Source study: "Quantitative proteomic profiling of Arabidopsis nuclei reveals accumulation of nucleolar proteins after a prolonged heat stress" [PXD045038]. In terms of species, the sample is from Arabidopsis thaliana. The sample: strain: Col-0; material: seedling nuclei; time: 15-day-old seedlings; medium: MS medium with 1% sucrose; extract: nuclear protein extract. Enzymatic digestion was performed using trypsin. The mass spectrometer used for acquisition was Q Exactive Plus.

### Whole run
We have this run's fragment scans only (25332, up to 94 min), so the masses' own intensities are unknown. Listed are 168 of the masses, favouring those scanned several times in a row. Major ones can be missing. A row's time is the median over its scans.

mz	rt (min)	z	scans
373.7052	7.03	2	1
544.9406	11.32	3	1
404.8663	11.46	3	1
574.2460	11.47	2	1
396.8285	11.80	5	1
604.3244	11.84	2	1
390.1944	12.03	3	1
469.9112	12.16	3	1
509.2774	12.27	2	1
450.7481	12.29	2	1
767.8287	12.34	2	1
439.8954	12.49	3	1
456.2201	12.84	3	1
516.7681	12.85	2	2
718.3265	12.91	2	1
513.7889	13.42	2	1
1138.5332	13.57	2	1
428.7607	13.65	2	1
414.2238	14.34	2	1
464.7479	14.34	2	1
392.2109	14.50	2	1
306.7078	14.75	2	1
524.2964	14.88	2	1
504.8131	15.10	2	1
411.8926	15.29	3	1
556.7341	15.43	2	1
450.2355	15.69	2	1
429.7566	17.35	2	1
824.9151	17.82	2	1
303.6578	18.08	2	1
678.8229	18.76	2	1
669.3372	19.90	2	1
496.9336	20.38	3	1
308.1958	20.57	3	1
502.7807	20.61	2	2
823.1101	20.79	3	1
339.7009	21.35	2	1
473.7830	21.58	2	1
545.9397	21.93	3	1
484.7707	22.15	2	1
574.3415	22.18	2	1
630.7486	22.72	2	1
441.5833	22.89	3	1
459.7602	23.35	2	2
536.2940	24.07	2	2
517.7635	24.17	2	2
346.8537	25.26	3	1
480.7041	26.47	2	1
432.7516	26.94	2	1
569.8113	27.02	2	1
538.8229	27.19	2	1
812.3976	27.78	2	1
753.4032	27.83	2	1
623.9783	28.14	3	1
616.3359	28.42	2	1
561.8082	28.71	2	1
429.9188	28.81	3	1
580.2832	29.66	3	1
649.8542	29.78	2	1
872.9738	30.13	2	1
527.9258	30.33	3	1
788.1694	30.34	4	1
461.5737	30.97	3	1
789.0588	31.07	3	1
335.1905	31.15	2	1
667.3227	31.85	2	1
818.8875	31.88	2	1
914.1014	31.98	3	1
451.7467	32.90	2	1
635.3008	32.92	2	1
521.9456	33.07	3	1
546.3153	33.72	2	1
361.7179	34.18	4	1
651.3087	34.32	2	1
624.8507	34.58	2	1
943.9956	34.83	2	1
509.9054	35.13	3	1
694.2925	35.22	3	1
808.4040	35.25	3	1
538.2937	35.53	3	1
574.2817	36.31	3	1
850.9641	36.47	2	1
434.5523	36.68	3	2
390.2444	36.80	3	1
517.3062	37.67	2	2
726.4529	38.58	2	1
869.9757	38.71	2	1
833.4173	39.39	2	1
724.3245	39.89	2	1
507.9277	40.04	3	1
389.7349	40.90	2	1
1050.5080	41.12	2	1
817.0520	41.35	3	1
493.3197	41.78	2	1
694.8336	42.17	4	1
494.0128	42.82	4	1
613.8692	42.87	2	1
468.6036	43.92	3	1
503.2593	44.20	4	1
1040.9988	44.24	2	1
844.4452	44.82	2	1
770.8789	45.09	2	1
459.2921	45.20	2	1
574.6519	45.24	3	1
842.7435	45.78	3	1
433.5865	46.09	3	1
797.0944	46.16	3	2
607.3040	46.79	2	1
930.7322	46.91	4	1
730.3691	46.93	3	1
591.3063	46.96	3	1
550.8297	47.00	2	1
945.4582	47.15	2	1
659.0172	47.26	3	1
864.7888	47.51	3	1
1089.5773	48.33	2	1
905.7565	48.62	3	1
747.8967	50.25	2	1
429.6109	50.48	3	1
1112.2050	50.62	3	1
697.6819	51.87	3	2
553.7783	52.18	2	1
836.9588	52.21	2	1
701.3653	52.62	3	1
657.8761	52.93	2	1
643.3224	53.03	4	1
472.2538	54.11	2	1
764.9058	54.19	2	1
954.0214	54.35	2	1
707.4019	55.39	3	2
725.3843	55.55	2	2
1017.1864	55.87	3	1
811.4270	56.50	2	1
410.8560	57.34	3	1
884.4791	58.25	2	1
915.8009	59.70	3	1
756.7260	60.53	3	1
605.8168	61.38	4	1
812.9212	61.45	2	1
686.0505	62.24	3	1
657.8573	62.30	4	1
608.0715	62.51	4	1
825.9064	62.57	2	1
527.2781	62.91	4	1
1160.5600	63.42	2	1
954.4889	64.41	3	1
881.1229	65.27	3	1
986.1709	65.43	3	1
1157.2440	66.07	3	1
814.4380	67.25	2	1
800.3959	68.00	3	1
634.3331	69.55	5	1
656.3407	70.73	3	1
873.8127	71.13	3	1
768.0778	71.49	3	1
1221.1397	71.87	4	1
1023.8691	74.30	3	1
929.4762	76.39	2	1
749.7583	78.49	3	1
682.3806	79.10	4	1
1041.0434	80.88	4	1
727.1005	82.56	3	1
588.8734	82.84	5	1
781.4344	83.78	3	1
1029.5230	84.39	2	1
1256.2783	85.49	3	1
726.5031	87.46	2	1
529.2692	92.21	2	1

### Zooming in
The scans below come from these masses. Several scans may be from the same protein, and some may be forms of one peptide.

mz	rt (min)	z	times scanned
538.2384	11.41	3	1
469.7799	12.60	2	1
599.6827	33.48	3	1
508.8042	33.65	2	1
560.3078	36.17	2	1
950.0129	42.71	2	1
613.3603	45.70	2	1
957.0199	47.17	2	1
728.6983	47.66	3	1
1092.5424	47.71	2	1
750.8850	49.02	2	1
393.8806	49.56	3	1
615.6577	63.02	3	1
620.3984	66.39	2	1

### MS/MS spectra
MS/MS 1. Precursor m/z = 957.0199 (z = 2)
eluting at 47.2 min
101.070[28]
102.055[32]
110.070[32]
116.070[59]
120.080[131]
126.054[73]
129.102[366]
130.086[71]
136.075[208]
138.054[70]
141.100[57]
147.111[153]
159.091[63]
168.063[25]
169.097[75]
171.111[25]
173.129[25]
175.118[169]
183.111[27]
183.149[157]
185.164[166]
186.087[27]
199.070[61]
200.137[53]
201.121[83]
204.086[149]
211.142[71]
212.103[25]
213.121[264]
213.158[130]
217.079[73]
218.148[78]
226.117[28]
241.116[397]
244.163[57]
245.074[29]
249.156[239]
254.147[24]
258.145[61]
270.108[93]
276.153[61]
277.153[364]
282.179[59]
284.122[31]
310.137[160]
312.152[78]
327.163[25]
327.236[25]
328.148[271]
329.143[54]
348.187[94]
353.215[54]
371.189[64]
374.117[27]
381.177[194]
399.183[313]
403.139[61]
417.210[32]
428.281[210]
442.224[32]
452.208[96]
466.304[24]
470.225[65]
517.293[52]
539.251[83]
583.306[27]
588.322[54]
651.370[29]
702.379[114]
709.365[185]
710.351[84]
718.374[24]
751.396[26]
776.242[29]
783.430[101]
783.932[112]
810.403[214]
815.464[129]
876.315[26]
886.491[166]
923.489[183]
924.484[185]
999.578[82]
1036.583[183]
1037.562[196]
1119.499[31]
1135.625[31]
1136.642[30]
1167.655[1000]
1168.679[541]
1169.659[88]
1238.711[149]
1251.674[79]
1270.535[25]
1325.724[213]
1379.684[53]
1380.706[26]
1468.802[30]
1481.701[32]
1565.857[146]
Ranking:
1) LYAPE(+14.02)SAPALALNAQIEK (confidence 0.90)
Matched peaks: imm Q 101.070, imm E 102.055, y1-18 129.102, y1-17 130.086, imm Y 136.075, y1 147.111, a2 249.156, y2-18 258.145, y2 276.153, b2 277.153, internal PAL 282.179, internal PE(+14.02)S-18 310.137, internal APE(+14.02) 312.152, internal SAPA 327.163, internal PE(+14.02)S 328.148, b3 348.187, internal APAL 353.215, internal QIE 371.189, internal APE(+14.02)S 399.183, internal AQIE 442.224, internal PALAL 466.304, y4 517.293, y6 702.379, y15^2+ 783.430, y15^2+ isotope 783.932, y7 815.464, y8 886.491, y9 999.578, y11 1167.655, y12 1238.711, b13 1325.724, y14 1468.802, y15 1565.857

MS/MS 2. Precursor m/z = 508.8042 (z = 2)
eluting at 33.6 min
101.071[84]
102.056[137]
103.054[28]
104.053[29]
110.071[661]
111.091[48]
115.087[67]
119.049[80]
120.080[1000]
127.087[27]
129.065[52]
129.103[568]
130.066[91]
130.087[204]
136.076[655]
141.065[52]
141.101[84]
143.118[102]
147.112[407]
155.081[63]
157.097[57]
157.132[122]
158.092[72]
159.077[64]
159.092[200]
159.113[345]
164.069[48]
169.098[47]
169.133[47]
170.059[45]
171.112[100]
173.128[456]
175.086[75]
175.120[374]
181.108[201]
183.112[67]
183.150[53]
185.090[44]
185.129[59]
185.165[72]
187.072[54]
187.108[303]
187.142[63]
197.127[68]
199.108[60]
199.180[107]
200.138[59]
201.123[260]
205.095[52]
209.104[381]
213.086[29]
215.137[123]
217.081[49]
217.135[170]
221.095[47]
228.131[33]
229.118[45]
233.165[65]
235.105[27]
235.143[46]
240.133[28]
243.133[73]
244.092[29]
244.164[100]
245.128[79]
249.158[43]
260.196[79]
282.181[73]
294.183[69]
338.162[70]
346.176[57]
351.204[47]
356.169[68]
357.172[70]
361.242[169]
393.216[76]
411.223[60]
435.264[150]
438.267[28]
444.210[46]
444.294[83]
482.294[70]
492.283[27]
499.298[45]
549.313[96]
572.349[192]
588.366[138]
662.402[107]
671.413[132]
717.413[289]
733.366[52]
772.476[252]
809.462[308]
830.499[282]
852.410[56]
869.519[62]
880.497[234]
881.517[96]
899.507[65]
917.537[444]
Ranking:
1) VSLENITLK (confidence 0.98)
Matched peaks: imm E 102.056, y1-18 129.103, y1-17 130.087, y1 147.112, a2 159.113, b2-18 169.098, b2 187.108, y2 260.196, b3-18 282.181, y3 361.242, b4-18 411.223, internal SLEN 444.210, y5 588.366, y6 717.413, y7 830.499, y8-18 899.507, y8 917.537

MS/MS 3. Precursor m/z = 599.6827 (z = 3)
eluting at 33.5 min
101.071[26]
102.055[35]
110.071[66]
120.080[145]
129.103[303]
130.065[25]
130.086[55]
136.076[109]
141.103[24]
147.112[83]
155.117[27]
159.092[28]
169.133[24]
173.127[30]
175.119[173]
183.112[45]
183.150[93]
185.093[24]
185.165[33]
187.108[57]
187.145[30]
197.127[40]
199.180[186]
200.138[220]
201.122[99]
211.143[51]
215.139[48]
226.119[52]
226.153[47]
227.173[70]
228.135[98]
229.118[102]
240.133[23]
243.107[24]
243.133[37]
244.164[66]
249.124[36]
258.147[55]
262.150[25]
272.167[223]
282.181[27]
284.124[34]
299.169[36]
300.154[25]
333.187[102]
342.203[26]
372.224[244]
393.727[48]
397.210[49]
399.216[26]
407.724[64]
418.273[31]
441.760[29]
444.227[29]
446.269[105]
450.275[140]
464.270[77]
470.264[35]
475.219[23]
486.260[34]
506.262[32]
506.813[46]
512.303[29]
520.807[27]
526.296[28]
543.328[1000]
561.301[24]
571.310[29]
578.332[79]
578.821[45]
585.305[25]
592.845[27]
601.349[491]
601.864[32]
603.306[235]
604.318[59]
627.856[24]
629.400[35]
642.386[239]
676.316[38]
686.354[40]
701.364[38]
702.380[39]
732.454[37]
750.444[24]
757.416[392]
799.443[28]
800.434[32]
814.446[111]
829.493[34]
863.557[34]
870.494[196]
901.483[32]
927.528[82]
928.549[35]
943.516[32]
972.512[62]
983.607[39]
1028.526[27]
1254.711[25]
Ranking:
1) KPAM(+15.99)KEIIIDVPLASR (confidence 0.99)
Matched peaks: imm E 102.055, y1 175.119, b2 226.153, y2 262.150, y5^2+ 272.167, internal PLA 282.181, y3 333.187, internal IID 342.203, b7-17^2+ 399.216, b7^2+ 407.724, b4 444.227, y4 446.269, b8^2+ 464.270, b9-17^2+ 512.303, b9^2+ 520.807, y5-17 526.296, y5 543.328, b10^2+ 578.332, b11^2+ 627.856, y6 642.386, internal PAM(+15.99)KEI 686.354, b6 701.364, b7-64 750.444, y7 757.416, b7 814.446, y8 870.494, b8 927.528, b11 1254.711

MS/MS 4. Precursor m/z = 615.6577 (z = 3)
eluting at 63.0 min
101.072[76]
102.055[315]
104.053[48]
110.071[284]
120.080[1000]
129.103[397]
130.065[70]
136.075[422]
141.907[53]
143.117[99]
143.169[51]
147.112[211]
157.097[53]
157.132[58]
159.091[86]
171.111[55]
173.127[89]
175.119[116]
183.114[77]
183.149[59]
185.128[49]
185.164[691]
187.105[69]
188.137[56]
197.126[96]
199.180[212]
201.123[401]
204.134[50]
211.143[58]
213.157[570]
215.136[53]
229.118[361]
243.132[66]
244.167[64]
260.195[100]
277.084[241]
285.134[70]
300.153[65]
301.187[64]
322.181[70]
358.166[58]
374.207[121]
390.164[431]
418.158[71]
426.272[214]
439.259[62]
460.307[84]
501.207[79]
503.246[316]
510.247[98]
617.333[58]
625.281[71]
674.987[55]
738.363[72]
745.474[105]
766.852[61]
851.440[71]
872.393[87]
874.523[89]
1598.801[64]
Ranking:
1) HFSEIEEVESVVSLLK (confidence 0.98)
Matched peaks: imm E 102.055, imm H 110.071, imm F 120.080, y1-18 129.103, y1 147.112, y2 260.195, b2 285.134, y4 460.307, b4 501.207, y7 745.474, b7 872.393, y8 874.523

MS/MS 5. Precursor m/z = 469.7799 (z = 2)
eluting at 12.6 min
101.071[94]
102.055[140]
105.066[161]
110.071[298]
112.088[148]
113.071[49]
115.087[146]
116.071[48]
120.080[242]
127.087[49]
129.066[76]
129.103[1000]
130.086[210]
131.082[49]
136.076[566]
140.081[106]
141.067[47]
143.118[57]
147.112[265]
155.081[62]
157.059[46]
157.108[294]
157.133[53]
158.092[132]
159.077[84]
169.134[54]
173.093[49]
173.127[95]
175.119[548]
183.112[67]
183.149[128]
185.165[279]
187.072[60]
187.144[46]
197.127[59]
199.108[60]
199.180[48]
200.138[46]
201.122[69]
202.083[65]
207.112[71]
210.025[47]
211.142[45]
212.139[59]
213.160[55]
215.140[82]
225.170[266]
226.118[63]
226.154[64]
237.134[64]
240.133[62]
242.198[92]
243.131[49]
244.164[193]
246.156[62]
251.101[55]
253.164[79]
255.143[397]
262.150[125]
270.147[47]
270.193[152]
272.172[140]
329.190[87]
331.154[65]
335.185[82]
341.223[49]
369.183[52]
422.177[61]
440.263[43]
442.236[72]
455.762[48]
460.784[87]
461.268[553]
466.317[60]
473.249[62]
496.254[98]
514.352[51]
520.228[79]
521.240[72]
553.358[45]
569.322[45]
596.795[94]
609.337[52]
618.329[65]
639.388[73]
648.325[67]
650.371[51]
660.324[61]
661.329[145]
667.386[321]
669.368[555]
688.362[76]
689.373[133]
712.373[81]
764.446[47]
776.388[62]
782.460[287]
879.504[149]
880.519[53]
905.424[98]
Ranking:
1) RLPVSNPR (confidence 0.99)
Matched peaks: imm R-17 112.088, y1-18 157.108, y1-17 158.092, y1 175.119, a2 242.198, b2-17 253.164, y2-17 255.143, b2 270.193, y2 272.172, y6^2+ 335.185, y3-17 369.183, precursor-18^2+ 460.784, precursor-17^2+ 461.268, b4 466.317, y4 473.249, b6-17 650.371, b6 667.386, y6 669.368, b7 764.446, y7 782.460

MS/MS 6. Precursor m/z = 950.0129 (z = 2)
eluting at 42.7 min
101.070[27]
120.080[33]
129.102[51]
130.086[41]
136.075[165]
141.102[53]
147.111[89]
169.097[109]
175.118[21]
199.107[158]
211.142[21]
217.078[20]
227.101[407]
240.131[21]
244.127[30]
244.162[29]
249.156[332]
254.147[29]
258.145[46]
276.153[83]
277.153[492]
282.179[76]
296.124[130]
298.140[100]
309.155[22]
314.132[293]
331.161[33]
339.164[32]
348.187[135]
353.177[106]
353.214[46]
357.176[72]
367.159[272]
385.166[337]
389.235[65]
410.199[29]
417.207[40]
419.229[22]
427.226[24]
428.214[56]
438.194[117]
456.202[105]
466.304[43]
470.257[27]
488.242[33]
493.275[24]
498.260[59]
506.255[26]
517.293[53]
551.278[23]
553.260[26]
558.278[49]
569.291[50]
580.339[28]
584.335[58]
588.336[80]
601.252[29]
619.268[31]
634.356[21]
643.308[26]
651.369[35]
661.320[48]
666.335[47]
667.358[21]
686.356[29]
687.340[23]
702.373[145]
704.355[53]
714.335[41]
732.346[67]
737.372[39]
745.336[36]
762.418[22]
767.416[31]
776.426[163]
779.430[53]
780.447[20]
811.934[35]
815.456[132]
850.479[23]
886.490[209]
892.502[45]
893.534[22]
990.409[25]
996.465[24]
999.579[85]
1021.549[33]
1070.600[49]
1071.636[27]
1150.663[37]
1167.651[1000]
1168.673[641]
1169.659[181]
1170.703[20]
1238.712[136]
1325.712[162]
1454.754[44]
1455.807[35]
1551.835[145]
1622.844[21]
Compared with scan 1, the neutral mass is about 14.01 Da lighter. Recurring here: scan 1's y2, y4, y6, y7, y8, y9, y11 and y12. Shifted by that mass, divided by the ion's charge: that scan's y15 to 1551.835, y15^2+ to 776.426.
Ranking:
1) LYAPESAPALALNAQIEK (confidence 0.99)
Matched peaks: imm Q 101.070, y1-18 129.102, y1-17 130.086, imm Y 136.075, internal AP-28 141.102, y1 147.111, internal AP 169.097, internal PE-28 199.107, internal ES 217.078, internal PE 227.101, internal APA 240.131, a2 249.156, y2-18 258.145, y2 276.153, b2 277.153, internal PAL 282.179, internal PES-18 296.124, internal PES 314.132, b3 348.187, internal APAL 353.214, internal APES 385.166, y3 389.235, b4-18 427.226, y4 517.293, internal PESAPA 553.260, internal PALALN 580.339, y11^2+ 584.335, y5 588.336, b6-18 643.308, b6 661.320, y6 702.373, a7 704.355, b7-18 714.335, b7 732.346, y15-18^2+ 767.416, y15^2+ 776.426, y16^2+ 811.934, y7 815.456, y8 886.490, y9 999.579, y10 1070.600, y11-17 1150.663, y11 1167.651, y12 1238.712, y13 1325.712, y14 1454.754, y15 1551.835, y16 1622.844

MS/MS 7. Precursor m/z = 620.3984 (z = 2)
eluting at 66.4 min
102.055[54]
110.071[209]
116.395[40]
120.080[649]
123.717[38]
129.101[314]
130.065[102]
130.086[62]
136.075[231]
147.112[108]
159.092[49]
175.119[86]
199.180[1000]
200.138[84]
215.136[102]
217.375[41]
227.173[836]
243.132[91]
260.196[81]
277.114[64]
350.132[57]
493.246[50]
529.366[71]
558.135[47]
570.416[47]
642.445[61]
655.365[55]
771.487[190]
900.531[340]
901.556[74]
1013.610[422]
Ranking:
1) LLLEELGLVLK (confidence 0.99)
Matched peaks: imm E 102.055, y1-18 129.101, y1-17 130.086, y1 147.112, a2 199.180, internal LE-28 215.136, b2 227.173, internal LE 243.132, y2 260.196, y5 529.366, y6 642.445, y7 771.487, y8 900.531, y9 1013.610

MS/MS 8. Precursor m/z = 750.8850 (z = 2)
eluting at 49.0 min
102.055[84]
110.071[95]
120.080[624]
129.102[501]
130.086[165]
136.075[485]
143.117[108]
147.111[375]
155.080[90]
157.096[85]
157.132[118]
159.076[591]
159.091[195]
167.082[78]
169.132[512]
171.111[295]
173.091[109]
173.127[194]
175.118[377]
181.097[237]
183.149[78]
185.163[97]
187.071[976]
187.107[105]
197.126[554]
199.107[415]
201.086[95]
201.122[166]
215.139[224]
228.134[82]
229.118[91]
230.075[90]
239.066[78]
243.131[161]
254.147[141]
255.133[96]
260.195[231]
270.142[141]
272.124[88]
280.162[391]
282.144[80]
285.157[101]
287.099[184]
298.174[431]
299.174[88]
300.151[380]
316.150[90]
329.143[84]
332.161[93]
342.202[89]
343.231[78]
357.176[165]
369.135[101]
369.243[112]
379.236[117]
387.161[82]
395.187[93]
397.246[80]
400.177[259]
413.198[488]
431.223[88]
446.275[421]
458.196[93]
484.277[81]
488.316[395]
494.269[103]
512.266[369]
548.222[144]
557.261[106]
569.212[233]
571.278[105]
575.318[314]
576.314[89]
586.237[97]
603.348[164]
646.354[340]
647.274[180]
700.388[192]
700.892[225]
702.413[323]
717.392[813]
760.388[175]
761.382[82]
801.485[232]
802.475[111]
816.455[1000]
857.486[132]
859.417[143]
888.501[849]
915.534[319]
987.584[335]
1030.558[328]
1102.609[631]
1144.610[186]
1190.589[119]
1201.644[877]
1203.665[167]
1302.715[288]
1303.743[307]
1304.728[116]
Ranking:
1) DALGNDVVAAEWLK (confidence 0.99)
Matched peaks: imm E 102.055, y1-18 129.102, y1-17 130.086, y1 147.111, a2 159.076, imm W 159.091, b2 187.071, y2 260.195, internal AAE 272.124, b3-18 282.144, internal LGN 285.157, internal GND 287.099, b3 300.151, internal NDV 329.143, b4 357.176, y3 446.275, b6-17 569.212, y4 575.318, b6 586.237, y5 646.354, y6 717.392, y7 816.455, y8 915.534, y9 1030.558, y10 1144.610, y11 1201.644
Probable co-eluting peptide: VPTVDVSVVDLTVR (2+), giving y1 175.118, b2 197.126, b3 298.174, b4 397.246, y4 488.316, b5 512.266, y5 603.348, y6 702.413, y7 801.485, y9 987.584, y10 1102.609, y12 1302.715

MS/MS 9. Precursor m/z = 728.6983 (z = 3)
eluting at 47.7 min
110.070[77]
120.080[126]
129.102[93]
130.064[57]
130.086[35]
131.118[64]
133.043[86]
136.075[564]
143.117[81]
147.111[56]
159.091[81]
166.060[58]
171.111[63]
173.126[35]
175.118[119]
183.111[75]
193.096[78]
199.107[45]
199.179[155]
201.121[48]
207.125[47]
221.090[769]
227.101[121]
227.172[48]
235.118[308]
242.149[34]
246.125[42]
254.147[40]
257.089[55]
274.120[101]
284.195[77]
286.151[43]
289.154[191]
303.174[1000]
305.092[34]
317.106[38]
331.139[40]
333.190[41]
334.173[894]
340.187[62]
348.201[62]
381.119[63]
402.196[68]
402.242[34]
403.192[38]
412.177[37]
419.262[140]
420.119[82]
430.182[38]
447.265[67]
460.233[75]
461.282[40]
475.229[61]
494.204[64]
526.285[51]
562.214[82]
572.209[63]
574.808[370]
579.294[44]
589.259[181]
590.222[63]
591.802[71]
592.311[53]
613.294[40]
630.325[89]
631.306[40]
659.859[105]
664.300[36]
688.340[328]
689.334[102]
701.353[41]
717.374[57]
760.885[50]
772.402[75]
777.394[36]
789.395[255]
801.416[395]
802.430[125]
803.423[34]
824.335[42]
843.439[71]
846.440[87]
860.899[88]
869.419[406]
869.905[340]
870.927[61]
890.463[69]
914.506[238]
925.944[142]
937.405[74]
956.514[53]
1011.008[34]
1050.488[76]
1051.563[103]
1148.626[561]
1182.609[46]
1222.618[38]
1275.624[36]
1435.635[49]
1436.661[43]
Ranking:
1) YGLLC(+57.02)GSDGLPHLIVNGDQR (confidence 0.99)
Matched peaks: imm H 110.070, imm C(cam) 133.043, imm Y 136.075, internal GL-28 143.117, internal GL 171.111, y1 175.118, a2 193.096, internal LL-28 199.179, b2 221.090, internal LL 227.172, internal PH 235.118, internal LC(+57.02)-28 246.125, internal LC(+57.02) 274.120, internal GLL 284.195, y2-17 286.151, y2 303.174, internal C(+57.02)GS 305.092, internal GSDG 317.106, internal LC(+57.02)G 331.139, b3 334.173, internal LPH 348.201, a4 419.262, b4 447.265, internal LPHL 461.282, y4 475.229, y9^2+ 526.285, y10^2+ 574.808, y5 589.259, y12^2+ 659.859, b6 664.300, y6 688.340, y13^2+ 717.374, y14^2+ 760.885, y15^2+ 789.395, y7 801.416, b16-18^2+ 846.440, y16-17^2+ 860.899, y16^2+ 869.419, y8 914.506, y17^2+ 925.944, y19^2+ 1011.008, y9 1051.563, y10 1148.626

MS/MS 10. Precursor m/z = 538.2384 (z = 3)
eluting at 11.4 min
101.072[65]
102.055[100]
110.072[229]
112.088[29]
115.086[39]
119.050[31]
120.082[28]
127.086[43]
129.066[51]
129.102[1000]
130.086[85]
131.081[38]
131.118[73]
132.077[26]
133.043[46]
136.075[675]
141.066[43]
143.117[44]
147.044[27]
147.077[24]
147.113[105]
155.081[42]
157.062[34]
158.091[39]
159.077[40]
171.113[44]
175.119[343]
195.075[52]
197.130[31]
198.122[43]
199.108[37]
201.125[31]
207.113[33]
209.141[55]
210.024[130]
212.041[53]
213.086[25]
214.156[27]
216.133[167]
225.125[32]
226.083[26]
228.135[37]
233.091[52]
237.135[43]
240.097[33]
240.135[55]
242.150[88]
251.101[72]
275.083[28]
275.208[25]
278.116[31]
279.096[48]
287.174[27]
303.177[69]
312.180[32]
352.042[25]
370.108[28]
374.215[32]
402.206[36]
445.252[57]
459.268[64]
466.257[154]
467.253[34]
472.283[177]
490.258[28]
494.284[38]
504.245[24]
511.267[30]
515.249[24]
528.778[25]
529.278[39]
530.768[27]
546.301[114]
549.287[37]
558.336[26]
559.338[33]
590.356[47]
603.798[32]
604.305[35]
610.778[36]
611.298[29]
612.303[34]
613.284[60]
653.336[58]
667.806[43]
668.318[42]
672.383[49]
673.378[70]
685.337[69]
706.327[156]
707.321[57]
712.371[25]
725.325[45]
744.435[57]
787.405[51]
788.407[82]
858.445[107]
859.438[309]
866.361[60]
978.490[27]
Ranking:
1) YDNC(+57.02)NSDGSKPTVR (confidence 0.99)
Matched peaks: imm R-17 112.088, imm C(cam) 133.043, imm Y 136.075, y1-17 158.091, y1 175.119, y4-17^2+ 228.135, a2 251.101, b2 279.096, y4 472.283, y10^2+ 530.768, y11^2+ 610.778, y12^2+ 667.806, y13^2+ 725.325, y7 744.435

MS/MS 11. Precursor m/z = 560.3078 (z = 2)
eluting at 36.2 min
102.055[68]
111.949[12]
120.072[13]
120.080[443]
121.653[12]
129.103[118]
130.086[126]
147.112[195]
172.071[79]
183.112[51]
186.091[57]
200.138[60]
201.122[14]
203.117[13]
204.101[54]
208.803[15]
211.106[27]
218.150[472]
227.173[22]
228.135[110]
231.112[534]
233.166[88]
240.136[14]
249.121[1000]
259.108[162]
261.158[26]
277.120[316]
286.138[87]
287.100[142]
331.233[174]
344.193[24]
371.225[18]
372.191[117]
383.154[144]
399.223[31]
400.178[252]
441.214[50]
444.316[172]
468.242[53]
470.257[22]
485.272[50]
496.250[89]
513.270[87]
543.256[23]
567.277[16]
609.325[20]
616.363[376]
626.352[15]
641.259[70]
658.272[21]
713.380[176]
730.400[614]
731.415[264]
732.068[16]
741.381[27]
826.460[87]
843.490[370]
Ranking:
1) EFLNGDLIAK (confidence 0.99)
Matched peaks: a1 102.055, imm F 120.080, y1-18 129.103, y1-17 130.086, y1 147.112, internal NG 172.071, y2-18 200.138, y2-17 201.122, y2 218.150, internal LI 227.173, internal LN 228.135, internal FL-28 233.166, a2 249.121, b2-18 259.108, internal FL 261.158, b2 277.120, internal GDL 286.138, internal NGD 287.100, y3 331.233, b3-18 372.191, internal GDLI 399.223, internal LNGD 400.178, y4 444.316, b5-18 543.256, y6 616.363, b6-18 658.272, y7-17 713.380, y7 730.400, y8-17 826.460, y8 843.490

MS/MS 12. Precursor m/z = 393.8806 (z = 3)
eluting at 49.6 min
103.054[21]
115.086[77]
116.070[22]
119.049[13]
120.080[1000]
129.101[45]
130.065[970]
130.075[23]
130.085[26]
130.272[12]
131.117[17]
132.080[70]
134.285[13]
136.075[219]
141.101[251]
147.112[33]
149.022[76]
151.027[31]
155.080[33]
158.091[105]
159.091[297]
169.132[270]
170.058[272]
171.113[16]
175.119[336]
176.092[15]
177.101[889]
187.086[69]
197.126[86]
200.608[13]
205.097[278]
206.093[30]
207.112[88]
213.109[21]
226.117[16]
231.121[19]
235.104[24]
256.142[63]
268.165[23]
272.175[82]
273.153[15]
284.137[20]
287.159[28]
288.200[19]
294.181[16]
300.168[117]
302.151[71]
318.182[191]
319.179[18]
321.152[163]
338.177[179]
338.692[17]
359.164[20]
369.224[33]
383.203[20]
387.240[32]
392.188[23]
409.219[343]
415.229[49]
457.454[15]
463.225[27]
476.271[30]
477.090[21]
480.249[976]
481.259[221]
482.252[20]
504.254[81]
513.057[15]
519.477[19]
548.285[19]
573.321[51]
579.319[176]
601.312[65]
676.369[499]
Ranking:
1) GFIWPVAAYR (confidence 0.99)
Matched peaks: imm F 120.080, imm Y 136.075, y1-17 158.091, imm W 159.091, internal PV-28 169.132, internal VA 171.113, y1 175.119, a2 177.101, b2-18 187.086, internal PV 197.126, b2 205.097, internal WP-28 256.142, internal PVA 268.165, internal WP 284.137, b3-18 300.168, b3 318.182, y2-17 321.152, y2 338.177, y6^2+ 338.692, y3-17 392.188, y3 409.219, y4-17 463.225, y4 480.249, b4 504.254, a5 573.321, y5 579.319, b5 601.312, y6 676.369

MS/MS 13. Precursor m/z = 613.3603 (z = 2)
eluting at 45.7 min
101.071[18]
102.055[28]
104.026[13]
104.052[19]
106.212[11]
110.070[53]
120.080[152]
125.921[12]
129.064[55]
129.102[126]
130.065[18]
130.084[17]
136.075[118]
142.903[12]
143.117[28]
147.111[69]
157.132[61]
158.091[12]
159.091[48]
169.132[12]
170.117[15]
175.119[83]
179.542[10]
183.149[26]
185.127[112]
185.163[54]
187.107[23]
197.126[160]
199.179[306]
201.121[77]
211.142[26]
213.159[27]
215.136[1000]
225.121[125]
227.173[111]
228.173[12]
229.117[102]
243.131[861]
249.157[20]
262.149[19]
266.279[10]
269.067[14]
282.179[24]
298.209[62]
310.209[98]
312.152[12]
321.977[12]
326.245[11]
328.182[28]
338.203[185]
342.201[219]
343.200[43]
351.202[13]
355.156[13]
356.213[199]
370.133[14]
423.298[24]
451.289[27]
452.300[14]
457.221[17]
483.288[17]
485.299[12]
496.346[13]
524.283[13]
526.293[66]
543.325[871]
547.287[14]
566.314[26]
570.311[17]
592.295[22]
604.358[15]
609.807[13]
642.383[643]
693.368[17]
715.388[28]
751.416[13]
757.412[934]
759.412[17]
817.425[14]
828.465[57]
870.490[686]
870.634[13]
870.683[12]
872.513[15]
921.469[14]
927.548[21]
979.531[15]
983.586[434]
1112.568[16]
Relative to scan 3, this peptide measures about 571.32 Da lighter. Recurring here: scan 3's y1, y2, y5, y6, y7 and y8. Shifted by that mass: that scan's b7 to 243.131 (b2 here), b8 to 356.213 (b3 here).
Ranking:
1) EIIIDVPLASR (confidence 0.99)
Matched peaks: a1 102.055, internal LA-28 157.132, y1-17 158.091, internal VP-28 169.132, y1 175.119, internal PL-28 183.149, internal LA 185.127, internal VP 197.126, internal II-28 199.179, internal ID-28 201.121, internal PL 211.142, a2 215.136, b2-18 225.121, internal II 227.173, internal ID 229.117, b2 243.131, y2 262.149, internal PLA 282.179, internal VPL 310.209, internal DVP 312.152, internal IDV 328.182, b3-18 338.203, internal IID 342.201, b3 356.213, b4-18 451.289, y9-18^2+ 483.288, y5-17 526.293, y5 543.325, b5-18 566.314, precursor-18^2+ 604.358, y6 642.383, y7 757.412, y8 870.490, y9 983.586

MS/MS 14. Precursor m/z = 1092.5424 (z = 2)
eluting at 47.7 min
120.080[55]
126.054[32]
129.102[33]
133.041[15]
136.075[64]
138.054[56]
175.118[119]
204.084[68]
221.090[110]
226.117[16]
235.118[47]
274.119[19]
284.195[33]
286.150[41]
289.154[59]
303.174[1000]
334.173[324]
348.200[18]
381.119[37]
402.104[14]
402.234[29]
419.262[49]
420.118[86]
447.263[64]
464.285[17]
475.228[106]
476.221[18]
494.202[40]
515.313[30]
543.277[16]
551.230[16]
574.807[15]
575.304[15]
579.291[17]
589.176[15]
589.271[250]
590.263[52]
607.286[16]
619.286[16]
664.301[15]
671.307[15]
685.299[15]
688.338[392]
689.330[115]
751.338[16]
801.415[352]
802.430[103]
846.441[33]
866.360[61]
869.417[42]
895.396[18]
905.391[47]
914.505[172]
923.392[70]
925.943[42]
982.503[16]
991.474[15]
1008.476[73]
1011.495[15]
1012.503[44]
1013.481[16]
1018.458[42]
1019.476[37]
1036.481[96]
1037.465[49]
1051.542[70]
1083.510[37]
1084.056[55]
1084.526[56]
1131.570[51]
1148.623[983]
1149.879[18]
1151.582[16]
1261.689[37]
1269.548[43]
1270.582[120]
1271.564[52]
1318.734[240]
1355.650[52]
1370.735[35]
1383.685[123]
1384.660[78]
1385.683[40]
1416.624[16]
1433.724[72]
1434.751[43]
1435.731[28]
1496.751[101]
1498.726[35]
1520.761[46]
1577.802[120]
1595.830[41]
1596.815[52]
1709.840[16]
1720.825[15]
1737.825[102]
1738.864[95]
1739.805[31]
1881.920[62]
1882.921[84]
The same neutral mass as scan 9, in a different charge state and at about the same time. Shared peaks include that scan's y4, y5, y6, y7, y8, y10, y10^2+ and y16^2+.
Ranking:
1) YGLLC(+57.02)GSDGLPHLIVNGDQR (confidence 0.99)
Matched peaks: imm C(cam) 133.041, imm Y 136.075, y1 175.118, b2 221.090, internal PH 235.118, internal LC(+57.02) 274.119, internal GLL 284.195, y2-17 286.150, y2 303.174, b3 334.173, internal LPH 348.200, a4 419.262, internal C(+57.02)GSD 420.118, b4 447.263, y4 475.228, y10^2+ 574.807, y10^2+ isotope 575.304, a5 579.291, y5 589.271, b5 607.286, b6 664.301, y6-17 671.307, y6 688.338, b7 751.338, y7 801.415, b16-18^2+ 846.441, b8 866.360, y16^2+ 869.417, a9 895.396, b9-18 905.391, y8 914.505, b9 923.392, y18^2+ 982.503, a10 1008.476, b10-18 1018.458, b10 1036.481, y10-17 1131.570, y10 1148.623, y11 1261.689, b12 1270.582, y12 1318.734, b13 1383.685, y13 1433.724, b14 1496.751, y14 1520.761, y15 1577.802, b15 1595.830, b16 1709.840, y16-17 1720.825, y16 1737.825, b18 1881.920, b18 isotope 1882.921

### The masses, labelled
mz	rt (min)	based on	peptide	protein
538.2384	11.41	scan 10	YDNC(+57.02)NSDGSKPTVR	AGAL1
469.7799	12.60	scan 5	RLPVSNPR	ABCI7
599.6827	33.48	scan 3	KPAM(+15.99)KEIIIDVPLASR	PSAF
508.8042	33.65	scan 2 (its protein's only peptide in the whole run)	VSLENITLK	SK2 (rests on one peptide)
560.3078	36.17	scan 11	EFLNGDLIAK	PSAF
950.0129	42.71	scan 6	LYAPESAPALALNAQIEK	PSAF
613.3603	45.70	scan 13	EIIIDVPLASR	PSAF
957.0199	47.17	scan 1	LYAPE(+14.02)SAPALALNAQIEK	PSAF
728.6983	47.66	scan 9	YGLLC(+57.02)GSDGLPHLIVNGDQR	PSAF
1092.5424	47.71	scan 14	YGLLC(+57.02)GSDGLPHLIVNGDQR	PSAF
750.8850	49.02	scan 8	DALGNDVVAAEWLK	petC
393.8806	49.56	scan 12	GFIWPVAAYR	PSAF
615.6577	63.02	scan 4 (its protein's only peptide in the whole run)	HFSEIEEVESVVSLLK	EX2 (rests on one peptide)
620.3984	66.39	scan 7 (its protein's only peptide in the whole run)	LLLEELGLVLK	GTE12 (rests on one peptide)

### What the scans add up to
- Scans 1, 3, 6, 9, 11, 12, 13 and 14: 6 peptides of Photosystem I reaction center subunit III, chloroplastic (PSAF, Q9SHE8). These scans cover residues 98-115, 126-145, 180-195 and 200-219 of its 221 residues.